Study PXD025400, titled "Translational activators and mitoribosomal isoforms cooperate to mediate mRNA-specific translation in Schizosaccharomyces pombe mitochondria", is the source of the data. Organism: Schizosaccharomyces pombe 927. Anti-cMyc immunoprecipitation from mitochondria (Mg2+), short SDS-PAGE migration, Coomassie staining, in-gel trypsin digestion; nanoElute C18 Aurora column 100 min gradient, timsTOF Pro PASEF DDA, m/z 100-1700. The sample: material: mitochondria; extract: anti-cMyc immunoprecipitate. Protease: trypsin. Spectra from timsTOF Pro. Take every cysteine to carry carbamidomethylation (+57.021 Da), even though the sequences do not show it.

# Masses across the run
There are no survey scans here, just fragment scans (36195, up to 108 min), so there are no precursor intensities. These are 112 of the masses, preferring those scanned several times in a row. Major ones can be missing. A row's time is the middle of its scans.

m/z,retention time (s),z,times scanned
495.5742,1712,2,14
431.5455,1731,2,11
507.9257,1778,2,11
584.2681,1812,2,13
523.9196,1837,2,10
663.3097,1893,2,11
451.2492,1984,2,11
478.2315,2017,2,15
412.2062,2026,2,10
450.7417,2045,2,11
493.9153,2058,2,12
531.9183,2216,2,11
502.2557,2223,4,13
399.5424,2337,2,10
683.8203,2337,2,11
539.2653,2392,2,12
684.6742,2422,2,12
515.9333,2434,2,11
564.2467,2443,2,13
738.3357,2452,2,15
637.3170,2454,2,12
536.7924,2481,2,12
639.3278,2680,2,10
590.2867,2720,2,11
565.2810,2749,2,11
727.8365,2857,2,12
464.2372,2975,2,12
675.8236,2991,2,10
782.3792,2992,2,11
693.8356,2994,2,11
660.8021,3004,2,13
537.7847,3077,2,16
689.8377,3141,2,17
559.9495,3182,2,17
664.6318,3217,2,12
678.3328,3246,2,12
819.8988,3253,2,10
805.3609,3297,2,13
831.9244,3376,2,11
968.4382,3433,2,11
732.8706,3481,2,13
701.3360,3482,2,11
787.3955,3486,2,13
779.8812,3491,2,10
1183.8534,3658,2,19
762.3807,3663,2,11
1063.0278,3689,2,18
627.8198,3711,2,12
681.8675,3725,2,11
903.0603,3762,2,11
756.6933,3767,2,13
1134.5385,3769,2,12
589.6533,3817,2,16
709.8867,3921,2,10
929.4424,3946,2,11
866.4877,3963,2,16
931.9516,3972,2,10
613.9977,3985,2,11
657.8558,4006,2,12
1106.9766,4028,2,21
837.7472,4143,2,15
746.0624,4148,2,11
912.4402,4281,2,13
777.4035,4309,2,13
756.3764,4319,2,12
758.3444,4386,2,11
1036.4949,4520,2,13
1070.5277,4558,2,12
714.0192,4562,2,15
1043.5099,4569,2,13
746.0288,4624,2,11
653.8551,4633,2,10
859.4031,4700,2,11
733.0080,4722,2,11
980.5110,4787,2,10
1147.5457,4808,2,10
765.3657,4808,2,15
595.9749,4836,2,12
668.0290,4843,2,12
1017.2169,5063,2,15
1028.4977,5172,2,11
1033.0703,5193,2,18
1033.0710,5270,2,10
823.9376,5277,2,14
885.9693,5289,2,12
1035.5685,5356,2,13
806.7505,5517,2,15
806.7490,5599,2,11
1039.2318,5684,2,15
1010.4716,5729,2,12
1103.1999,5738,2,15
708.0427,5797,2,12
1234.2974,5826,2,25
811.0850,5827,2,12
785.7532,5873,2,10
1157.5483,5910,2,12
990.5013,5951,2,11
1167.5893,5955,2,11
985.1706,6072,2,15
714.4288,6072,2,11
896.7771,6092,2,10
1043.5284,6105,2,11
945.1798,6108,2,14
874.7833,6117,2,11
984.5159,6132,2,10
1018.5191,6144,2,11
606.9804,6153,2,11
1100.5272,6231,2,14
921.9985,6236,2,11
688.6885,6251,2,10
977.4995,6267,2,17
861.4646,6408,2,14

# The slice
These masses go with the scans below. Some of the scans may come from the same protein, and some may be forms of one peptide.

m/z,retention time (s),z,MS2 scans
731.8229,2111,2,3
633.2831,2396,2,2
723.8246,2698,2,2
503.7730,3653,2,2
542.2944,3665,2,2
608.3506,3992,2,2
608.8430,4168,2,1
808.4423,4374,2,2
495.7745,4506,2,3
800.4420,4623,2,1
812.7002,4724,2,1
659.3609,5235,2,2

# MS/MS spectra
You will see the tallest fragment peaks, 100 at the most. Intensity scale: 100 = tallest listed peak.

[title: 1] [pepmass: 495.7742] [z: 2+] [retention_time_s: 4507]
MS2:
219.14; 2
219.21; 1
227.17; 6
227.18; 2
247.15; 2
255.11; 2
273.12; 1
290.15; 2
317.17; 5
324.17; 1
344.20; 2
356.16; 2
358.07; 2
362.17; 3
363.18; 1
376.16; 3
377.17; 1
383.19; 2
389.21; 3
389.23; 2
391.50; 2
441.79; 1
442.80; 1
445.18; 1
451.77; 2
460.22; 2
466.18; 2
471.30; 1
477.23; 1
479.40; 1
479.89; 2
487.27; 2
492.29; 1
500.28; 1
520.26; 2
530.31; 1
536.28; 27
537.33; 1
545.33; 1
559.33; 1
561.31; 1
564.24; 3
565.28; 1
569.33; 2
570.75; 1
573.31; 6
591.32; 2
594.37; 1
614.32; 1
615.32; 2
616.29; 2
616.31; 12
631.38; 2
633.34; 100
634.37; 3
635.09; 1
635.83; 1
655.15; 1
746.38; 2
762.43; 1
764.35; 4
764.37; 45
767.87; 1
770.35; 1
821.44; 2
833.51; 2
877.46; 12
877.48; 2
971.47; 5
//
Likeliest peptide: ILMPFVDR 99%
From: UDP-N-acetylglucosamine transferase subunit alg14 (alg14, O14199)
Explained peaks:
  227.17 b2
  273.12 y2-NH3
  290.15 y2
  317.17 y5^2+
  389.21 y3
  487.27 p-NH3^2+
  536.28 y4
  615.32 y5-H2O
  616.31 y5-NH3
  633.34 y5
  764.37 y6
  877.46 y7

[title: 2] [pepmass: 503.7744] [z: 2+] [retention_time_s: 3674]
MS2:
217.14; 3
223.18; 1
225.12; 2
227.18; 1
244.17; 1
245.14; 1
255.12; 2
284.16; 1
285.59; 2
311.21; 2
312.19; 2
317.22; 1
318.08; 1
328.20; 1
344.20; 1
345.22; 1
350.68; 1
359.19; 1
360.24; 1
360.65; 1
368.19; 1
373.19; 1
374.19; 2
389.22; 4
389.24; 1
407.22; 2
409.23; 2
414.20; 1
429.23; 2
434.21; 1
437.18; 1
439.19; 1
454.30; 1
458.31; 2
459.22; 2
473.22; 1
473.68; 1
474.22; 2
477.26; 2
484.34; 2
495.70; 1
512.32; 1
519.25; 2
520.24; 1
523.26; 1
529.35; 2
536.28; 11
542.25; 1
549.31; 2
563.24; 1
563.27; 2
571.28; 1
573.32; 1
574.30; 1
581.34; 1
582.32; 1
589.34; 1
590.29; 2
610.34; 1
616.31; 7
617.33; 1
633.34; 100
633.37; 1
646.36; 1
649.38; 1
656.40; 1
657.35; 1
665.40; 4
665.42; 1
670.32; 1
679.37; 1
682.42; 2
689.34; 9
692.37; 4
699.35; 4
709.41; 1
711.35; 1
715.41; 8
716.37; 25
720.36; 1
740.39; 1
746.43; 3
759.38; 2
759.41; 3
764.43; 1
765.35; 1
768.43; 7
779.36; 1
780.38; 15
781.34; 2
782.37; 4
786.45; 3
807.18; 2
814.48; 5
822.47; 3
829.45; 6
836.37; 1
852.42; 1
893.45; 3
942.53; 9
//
Relative to scan 1, this peptide measures about 16.00 Da heavier. Shared peaks include scan 1's b2, y3, y4 and y5. Moved by the same mass: that scan's y6 to 780.38, y7 to 893.45.
Likeliest peptide: ILM(ox)PFVDR 99%
From: UDP-N-acetylglucosamine transferase subunit alg14 (alg14, O14199)
Explained peaks:
  227.18 b2
  344.20 int. PFV
  389.22 y3
  459.22 int. PFVD
  519.25 y4-NH3
  536.28 y4
  616.31 y5-NH3
  633.34 y5
  716.37 y6-CH4SO
  768.43 b7-CH4SO
  780.38 y6
  829.45 y7-CH4SO
  893.45 y7

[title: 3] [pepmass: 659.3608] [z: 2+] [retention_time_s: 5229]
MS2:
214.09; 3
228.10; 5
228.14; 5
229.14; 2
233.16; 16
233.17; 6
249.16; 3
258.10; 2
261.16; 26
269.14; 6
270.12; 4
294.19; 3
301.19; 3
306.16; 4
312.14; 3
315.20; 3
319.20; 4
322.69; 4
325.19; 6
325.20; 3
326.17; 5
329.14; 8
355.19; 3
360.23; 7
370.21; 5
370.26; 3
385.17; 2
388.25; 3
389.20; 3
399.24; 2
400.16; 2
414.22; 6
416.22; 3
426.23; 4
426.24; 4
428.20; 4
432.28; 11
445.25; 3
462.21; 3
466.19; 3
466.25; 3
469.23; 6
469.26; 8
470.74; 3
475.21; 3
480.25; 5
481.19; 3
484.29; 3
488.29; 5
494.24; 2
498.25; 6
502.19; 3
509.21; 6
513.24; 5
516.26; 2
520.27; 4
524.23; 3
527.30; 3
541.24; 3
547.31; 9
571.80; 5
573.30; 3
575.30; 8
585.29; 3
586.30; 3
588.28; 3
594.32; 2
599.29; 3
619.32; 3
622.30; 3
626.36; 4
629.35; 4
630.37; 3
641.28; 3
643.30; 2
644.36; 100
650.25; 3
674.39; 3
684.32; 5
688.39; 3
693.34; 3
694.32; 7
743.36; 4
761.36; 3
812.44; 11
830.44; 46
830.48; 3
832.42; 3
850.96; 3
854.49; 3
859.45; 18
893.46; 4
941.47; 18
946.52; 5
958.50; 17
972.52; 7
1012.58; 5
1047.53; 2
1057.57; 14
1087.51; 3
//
Likeliest peptide: FLVQWPDLATK 99%
From: UDP-N-acetylglucosamine transferase subunit alg14 (alg14, O14199)
Explained peaks:
  233.16 a2
  261.16 b2
  301.19 y3-H2O
  319.20 y3
  322.69 y6^2+
  360.23 b3
  432.28 y4
  470.74 y8-H2O^2+
  488.29 b4
  498.25 int. PDLAT
  527.30 int. LVQW
  547.31 y5
  626.36 y6-H2O
  644.36 y6
  830.44 y7
  941.47 y8-NH3
  958.50 y8
  1057.57 y9

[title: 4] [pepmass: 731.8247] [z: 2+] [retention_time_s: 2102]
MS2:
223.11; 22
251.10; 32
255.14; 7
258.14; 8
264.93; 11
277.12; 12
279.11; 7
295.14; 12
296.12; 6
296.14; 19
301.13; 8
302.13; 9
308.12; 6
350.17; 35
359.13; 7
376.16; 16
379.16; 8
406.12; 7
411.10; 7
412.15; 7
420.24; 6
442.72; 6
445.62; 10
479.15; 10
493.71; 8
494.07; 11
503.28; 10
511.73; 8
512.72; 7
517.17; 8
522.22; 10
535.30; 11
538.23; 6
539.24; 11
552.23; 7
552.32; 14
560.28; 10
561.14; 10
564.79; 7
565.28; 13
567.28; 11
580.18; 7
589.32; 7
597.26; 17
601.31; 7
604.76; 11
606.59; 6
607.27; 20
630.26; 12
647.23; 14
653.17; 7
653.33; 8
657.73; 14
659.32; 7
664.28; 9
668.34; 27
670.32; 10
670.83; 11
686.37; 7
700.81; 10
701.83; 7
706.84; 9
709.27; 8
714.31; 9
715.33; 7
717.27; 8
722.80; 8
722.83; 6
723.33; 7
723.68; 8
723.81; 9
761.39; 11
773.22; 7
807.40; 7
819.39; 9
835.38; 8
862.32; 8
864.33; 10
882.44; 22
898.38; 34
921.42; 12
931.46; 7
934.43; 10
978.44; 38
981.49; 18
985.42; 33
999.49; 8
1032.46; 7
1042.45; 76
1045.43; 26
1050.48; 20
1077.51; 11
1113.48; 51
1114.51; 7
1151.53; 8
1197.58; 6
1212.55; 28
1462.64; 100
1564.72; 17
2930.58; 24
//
Likeliest peptide: SYVAGSDDTM(ox)SVSK 99%
From: UDP-N-acetylglucosamine transferase subunit alg14 (alg14, O14199)
Explained peaks:
  223.11 a2
  251.10 b2
  350.17 b3
  420.24 y4
  503.28 y5-CH4SO
  512.72 y10-H2O^2+
  567.28 y5
  668.34 y6
  722.80 p-H2O^2+
  898.38 y8
  921.42 y9-CH4SO
  978.44 y10-CH4SO
  985.42 y9
  1042.45 y10
  1113.48 y11
  1212.55 y12
  1462.64 p

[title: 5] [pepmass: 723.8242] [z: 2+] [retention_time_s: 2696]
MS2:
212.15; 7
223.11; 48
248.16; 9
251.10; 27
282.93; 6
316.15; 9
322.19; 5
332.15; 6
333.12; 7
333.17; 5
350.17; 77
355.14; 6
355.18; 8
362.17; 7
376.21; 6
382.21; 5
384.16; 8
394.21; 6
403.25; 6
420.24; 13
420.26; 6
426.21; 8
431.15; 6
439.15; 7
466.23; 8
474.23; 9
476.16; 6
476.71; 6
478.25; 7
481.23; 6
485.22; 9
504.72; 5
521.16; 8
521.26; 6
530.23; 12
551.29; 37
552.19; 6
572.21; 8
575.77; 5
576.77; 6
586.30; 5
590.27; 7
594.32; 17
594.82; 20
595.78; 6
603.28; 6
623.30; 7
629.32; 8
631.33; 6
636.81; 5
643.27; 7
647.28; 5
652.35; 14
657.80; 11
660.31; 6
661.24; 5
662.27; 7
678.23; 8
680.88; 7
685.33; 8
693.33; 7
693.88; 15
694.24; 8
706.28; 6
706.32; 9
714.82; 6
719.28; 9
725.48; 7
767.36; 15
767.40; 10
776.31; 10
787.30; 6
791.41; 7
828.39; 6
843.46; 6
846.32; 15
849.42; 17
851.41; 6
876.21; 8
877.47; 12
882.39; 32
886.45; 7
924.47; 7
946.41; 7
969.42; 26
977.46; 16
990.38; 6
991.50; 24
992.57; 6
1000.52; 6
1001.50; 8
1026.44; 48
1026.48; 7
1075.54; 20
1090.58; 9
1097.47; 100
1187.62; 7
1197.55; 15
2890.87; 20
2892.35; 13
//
Against scan 4, this peptide measures about 16.00 Da lighter. Shared peaks include that scan's b2, b3 and y4. Shifted by that mass: that scan's y5 to 551.29, y8 to 882.39, y9 to 969.42, y10 to 1026.44, y11 to 1097.47.
Likeliest peptide: SYVAGSDDTMSVSK 99%
From: UDP-N-acetylglucosamine transferase subunit alg14 (alg14, O14199)
Explained peaks:
  223.11 a2
  251.10 b2
  350.17 b3
  420.24 y4
  476.71 y9-NH3^2+
  485.22 y9^2+
  504.72 y10-H2O^2+
  551.29 y5
  590.27 y12-NH3^2+
  662.27 b7-H2O
  714.82 p-H2O^2+
  767.36 y7
  882.39 y8
  969.42 y9
  1026.44 y10
  1097.47 y11

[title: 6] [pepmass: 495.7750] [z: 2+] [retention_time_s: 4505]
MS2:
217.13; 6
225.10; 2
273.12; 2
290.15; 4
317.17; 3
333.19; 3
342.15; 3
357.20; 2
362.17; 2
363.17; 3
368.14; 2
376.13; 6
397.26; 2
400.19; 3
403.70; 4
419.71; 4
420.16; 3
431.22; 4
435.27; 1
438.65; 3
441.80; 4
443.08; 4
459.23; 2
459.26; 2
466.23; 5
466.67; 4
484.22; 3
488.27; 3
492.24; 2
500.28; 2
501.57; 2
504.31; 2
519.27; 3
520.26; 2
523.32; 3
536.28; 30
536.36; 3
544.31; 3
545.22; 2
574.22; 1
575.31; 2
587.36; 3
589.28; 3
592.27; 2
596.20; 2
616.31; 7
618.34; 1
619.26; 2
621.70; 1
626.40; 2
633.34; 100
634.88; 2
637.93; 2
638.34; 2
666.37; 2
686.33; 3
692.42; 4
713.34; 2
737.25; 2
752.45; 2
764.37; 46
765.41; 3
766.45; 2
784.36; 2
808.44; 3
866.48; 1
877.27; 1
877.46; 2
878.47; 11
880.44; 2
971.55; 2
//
The same precursor as scan 1 and at about the same time. The peaks in common include scan 1's y2, y4, y5, y5^2+, y6 and y7.
Likeliest peptide: ILMPFVDR 99%
From: UDP-N-acetylglucosamine transferase subunit alg14 (alg14, O14199)
Explained peaks:
  273.12 y2-NH3
  290.15 y2
  317.17 y5^2+
  362.17 int. FVD
  459.23 int. PFVD
  536.28 y4
  616.31 y5-NH3
  633.34 y5
  764.37 y6
  877.46 y7

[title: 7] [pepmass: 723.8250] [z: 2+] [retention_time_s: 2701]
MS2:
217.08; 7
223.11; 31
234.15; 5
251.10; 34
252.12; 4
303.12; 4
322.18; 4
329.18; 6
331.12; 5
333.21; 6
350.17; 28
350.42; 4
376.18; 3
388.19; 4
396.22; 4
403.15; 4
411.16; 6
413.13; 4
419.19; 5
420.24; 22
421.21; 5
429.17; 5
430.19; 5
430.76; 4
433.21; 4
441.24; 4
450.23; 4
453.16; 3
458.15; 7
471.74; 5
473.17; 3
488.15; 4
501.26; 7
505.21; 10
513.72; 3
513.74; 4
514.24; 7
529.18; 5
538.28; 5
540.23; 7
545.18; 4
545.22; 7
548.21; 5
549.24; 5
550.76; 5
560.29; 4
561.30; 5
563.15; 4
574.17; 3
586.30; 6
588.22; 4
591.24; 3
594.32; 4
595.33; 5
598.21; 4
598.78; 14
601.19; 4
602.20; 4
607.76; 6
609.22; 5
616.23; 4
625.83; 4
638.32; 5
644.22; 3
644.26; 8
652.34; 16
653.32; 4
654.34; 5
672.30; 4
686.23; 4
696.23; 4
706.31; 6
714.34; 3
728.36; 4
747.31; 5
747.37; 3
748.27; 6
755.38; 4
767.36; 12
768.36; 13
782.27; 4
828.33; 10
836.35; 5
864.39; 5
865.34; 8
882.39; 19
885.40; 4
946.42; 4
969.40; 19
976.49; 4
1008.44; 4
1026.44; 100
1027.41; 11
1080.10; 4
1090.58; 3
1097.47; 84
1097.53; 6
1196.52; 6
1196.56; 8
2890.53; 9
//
Same precursor as scan 5 and at about the same time. Shared peaks include scan 5's b2, b3, y4, y7, y8, y9, y10 and y11.
Likeliest peptide: SYVAGSDDTMSVSK 99%
From: UDP-N-acetylglucosamine transferase subunit alg14 (alg14, O14199)
Explained peaks:
  223.11 a2
  251.10 b2
  322.18 a3
  333.21 y3
  350.17 b3
  420.24 y4
  421.21 b4
  505.21 y10-NH3^2+
  513.72 y10^2+
  540.23 y11-H2O^2+
  549.24 y11^2+
  598.78 y12^2+
  652.34 y6
  767.36 y7
  864.39 y8-H2O
  882.39 y8
  969.40 y9
  1008.44 y10-H2O
  1026.44 y10
  1027.41 b10
  1097.47 y11
  1196.56 y12

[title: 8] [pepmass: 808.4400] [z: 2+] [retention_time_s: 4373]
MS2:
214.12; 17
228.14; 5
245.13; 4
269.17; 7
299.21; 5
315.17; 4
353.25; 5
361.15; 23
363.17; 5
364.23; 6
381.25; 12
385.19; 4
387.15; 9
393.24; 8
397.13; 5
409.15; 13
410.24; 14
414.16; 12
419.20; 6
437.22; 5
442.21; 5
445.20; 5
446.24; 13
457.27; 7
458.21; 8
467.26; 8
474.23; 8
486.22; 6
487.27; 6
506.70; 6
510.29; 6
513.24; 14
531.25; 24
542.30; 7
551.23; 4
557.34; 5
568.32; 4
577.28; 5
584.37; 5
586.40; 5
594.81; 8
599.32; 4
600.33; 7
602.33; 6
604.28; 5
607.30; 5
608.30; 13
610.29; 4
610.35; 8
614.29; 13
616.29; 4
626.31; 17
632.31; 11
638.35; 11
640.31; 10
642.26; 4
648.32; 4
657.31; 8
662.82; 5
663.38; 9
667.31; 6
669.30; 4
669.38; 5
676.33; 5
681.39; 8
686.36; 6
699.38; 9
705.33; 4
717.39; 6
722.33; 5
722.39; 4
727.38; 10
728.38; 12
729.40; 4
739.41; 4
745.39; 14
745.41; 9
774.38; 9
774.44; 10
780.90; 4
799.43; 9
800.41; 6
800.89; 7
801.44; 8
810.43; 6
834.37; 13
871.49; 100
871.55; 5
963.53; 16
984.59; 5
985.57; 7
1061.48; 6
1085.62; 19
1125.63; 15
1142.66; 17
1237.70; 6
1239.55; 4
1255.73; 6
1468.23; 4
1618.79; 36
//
Likeliest peptide: GGVM(ox)IGTIPNSDVIVK 90%
From: mRNA cap guanine-N(7) methyltransferase (pcm1, O74880)
Explained peaks:
  214.12 b3
  361.15 b4
  410.24 b5-CH4SO
  414.16 int. PNSD
  419.20 int. M(ox)IGT
  467.26 b6-CH4SO
  474.23 b5
  531.25 b6
  614.29 b7-H2O
  626.31 int. PNSDVI
  632.31 b7
  681.39 b8-CH4SO
  717.39 a8
  727.38 b8-H2O
  745.39 b8
  774.44 y7
  799.43 p-H2O^2+
  871.49 y8
  984.59 y9
  1085.62 y10
  1125.63 y11-NH3
  1142.66 y11
  1237.70 y12-H2O
  1255.73 y12

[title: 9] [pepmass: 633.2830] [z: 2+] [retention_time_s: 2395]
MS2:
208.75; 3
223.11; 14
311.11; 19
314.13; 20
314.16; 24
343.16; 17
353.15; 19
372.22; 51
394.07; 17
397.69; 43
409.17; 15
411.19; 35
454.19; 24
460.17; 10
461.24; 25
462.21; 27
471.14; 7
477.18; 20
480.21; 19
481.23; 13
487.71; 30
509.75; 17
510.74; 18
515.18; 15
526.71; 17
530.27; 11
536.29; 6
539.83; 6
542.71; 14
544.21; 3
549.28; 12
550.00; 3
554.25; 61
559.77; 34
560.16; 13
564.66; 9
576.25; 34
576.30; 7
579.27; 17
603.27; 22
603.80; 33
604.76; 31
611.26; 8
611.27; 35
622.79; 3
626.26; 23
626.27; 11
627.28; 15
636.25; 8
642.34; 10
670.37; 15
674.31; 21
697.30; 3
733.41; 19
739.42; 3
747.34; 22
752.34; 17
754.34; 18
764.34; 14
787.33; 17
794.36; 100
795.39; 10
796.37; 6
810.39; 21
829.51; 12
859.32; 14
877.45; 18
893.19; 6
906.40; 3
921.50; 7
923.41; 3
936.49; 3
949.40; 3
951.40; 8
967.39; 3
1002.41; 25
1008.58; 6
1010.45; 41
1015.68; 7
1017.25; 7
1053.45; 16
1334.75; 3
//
Likeliest peptide: GTPSEPACGFSR 99%
From: Monothiol glutaredoxin-4 (grx4, O74790)
Explained peaks:
  343.16 b4
  454.19 b5-H2O
  462.21 y8^2+
  554.25 y10^2+
  626.27 y5
  697.30 y6
  794.36 y7
  923.41 y8
  1010.45 y9

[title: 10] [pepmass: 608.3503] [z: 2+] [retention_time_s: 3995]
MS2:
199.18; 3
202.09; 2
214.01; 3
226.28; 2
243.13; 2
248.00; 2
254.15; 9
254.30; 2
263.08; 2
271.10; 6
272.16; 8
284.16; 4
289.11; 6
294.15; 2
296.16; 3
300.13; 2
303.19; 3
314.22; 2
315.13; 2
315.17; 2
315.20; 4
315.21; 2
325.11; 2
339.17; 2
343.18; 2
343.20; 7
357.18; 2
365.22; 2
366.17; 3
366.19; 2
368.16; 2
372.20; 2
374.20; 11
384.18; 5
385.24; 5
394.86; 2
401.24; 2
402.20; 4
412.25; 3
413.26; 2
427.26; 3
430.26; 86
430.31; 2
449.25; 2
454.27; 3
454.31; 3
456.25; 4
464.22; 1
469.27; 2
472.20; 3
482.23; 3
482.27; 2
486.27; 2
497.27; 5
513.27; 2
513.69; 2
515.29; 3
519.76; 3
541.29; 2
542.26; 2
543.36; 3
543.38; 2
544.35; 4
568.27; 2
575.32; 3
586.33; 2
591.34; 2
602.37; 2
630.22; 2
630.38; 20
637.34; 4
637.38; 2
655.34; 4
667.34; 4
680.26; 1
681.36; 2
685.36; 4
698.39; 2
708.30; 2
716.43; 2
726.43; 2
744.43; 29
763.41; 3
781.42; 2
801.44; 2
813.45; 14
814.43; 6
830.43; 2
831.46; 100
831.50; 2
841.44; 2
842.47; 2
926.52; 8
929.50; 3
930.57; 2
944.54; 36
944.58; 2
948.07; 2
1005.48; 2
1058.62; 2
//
Likeliest peptide: ASLLSNSLPSVK 90%
From: UDP-N-acetylglucosamine transferase subunit alg14 (alg14, O14199)
Explained peaks:
  254.15 b3-H2O
  271.10 int. SNS-H2O
  272.16 b3
  284.16 int. PSV
  289.11 int. SNS
  315.21 y3-H2O
  385.24 b4
  402.20 int. LSNS
  430.26 y4
  454.27 b5-H2O
  586.33 b6
  630.38 y6
  655.34 b7-H2O
  744.43 y7
  813.45 y8-H2O
  814.43 y8-NH3
  831.46 y8
  926.52 y9-H2O
  944.54 y9

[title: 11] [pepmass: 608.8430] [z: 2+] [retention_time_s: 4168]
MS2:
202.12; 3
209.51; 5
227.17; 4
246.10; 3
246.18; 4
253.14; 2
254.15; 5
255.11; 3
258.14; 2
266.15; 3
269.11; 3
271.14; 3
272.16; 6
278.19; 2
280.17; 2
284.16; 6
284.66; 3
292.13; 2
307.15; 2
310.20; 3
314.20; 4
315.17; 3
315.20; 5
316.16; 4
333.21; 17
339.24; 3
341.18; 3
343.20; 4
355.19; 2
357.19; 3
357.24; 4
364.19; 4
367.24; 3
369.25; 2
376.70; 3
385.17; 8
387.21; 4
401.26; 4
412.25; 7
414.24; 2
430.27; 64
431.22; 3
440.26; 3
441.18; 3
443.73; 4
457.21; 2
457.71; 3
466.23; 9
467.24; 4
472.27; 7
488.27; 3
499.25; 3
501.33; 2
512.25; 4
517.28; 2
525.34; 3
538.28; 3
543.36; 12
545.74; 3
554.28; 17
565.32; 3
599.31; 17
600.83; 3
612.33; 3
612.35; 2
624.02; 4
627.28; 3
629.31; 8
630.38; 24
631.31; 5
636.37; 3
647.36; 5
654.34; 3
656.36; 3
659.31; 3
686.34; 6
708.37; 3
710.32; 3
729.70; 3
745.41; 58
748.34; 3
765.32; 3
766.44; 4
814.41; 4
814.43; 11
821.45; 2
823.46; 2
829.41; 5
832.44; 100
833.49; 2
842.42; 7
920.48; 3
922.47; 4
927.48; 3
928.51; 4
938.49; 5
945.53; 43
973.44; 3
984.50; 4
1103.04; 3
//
Relative to scan 10, the neutral mass is about 0.99 Da heavier. The peaks in common include that scan's b3, y4 and y6. Moved by the same mass: that scan's y7 to 745.41, y8 to 832.44, y9 to 945.53.
Likeliest peptide: ASLLSN(deam)SLPSVK 99%
From: UDP-N-acetylglucosamine transferase subunit alg14 (alg14, O14199)
Explained peaks:
  246.18 y2
  254.15 b3-H2O
  272.16 b3
  315.20 y3-H2O
  333.21 y3
  367.24 b4-H2O
  412.25 y4-H2O
  430.27 y4
  472.27 b5
  525.34 y5-H2O
  543.36 y5
  630.38 y6
  745.41 y7
  814.43 y8-H2O
  832.44 y8
  928.51 y9-NH3
  945.53 y9

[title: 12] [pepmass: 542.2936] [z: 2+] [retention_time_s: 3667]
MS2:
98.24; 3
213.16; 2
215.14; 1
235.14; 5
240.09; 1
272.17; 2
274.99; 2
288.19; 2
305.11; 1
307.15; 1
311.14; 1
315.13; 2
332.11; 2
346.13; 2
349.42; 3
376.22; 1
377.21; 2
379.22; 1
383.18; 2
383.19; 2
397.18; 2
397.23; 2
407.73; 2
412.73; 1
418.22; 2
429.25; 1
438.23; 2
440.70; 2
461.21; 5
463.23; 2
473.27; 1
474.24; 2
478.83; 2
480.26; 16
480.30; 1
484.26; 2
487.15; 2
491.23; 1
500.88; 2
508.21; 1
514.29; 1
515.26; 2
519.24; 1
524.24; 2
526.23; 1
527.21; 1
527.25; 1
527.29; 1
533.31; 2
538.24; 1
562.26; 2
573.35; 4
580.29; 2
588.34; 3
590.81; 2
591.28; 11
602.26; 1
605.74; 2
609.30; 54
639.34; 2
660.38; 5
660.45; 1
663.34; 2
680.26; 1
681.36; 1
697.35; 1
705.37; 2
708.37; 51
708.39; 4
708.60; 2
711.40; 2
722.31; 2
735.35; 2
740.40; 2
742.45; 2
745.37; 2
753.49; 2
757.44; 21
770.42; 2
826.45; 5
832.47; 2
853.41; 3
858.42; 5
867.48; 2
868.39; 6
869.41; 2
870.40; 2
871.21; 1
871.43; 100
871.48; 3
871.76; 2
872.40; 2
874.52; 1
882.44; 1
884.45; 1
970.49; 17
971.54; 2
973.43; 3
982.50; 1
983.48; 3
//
Likeliest peptide: IVYVESFAR 99%
From: UDP-N-acetylglucosamine transferase subunit alg14 (alg14, O14199)
Explained peaks:
  213.16 b2
  376.22 b3
  463.23 y4-NH3
  480.26 y4
  591.28 y5-H2O
  609.30 y5
  708.37 y6
  853.41 y7-H2O
  871.43 y7
  970.49 y8

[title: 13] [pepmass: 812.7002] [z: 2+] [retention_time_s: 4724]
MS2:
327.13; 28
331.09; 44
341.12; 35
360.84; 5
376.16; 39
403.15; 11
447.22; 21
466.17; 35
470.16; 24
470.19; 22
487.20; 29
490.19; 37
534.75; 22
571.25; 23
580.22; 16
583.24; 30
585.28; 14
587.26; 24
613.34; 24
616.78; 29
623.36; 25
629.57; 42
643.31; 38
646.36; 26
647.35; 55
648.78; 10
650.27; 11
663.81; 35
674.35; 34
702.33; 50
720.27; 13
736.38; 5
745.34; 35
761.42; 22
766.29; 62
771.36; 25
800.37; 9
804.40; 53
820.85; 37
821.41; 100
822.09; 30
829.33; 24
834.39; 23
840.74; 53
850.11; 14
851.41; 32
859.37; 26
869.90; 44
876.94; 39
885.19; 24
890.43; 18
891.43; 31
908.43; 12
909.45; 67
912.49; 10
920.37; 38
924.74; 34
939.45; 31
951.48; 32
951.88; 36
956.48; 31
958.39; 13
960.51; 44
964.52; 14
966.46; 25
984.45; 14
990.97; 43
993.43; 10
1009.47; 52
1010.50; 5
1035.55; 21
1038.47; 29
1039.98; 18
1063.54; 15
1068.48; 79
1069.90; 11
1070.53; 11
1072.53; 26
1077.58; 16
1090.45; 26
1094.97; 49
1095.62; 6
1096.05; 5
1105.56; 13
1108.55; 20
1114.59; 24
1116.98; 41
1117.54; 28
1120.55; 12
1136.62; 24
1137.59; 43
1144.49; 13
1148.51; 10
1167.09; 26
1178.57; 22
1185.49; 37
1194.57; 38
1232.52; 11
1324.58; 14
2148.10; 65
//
Likeliest peptide: unknown

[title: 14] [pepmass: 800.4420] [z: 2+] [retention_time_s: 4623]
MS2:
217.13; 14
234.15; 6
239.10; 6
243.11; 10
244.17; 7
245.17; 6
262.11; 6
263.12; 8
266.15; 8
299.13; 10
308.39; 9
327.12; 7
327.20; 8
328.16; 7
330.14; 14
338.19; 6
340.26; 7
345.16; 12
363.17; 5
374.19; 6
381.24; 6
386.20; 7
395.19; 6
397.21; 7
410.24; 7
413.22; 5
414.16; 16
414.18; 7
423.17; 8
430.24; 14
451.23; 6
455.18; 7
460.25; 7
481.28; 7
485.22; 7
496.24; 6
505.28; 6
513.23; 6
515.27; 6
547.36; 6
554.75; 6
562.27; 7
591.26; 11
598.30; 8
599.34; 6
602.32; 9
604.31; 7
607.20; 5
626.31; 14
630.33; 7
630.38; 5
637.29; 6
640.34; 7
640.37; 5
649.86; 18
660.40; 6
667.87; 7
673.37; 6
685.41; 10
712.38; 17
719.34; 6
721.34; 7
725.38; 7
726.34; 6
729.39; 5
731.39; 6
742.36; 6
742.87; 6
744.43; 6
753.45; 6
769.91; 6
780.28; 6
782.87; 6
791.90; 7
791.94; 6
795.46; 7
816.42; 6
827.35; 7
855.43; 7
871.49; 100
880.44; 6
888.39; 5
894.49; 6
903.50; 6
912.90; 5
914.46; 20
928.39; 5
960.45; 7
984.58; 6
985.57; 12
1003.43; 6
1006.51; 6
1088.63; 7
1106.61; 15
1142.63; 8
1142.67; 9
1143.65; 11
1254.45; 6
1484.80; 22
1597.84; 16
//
Compared with scan 8, the neutral mass is about 16.00 Da lighter. The peaks in common include scan 8's y8 and y9. Shifted by that mass: scan 8's b4 to 345.16, b8 to 729.39.
Likeliest peptide: GGVMIGTIPNSDVIVK 90%
From: mRNA cap guanine-N(7) methyltransferase (pcm1, O74880)
Explained peaks:
  345.16 b4
  515.27 b6
  598.30 b7-H2O
  660.40 y6
  729.39 b8
  791.94 p-NH3^2+
  871.49 y8
  984.58 y9
  1142.63 y11

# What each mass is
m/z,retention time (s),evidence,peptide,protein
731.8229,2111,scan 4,SYVAGSDDTM(ox)SVSK,alg14
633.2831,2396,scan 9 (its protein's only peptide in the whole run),GTPSEPACGFSR,grx4 (rests on one peptide)
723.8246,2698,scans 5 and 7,SYVAGSDDTMSVSK,alg14
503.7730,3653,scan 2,ILM(ox)PFVDR,alg14
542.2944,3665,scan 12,IVYVESFAR,alg14
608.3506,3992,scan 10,ASLLSNSLPSVK,alg14
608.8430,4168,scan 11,ASLLSN(deam)SLPSVK,alg14
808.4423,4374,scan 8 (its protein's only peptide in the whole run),GGVM(ox)IGTIPNSDVIVK,pcm1 (rests on one peptide)
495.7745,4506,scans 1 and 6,ILMPFVDR,alg14
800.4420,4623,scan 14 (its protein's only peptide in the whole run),GGVMIGTIPNSDVIVK,pcm1 (rests on one peptide)
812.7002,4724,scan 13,unknown,-
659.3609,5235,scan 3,FLVQWPDLATK,alg14

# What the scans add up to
- Scans 1, 2, 3, 4, 5, 6, 7, 10, 11 and 12: 5 peptides of UDP-N-acetylglucosamine transferase subunit alg14 (alg14, O14199). These scans cover residues 66-91, 163-171 and 181-199 of its 210 residues.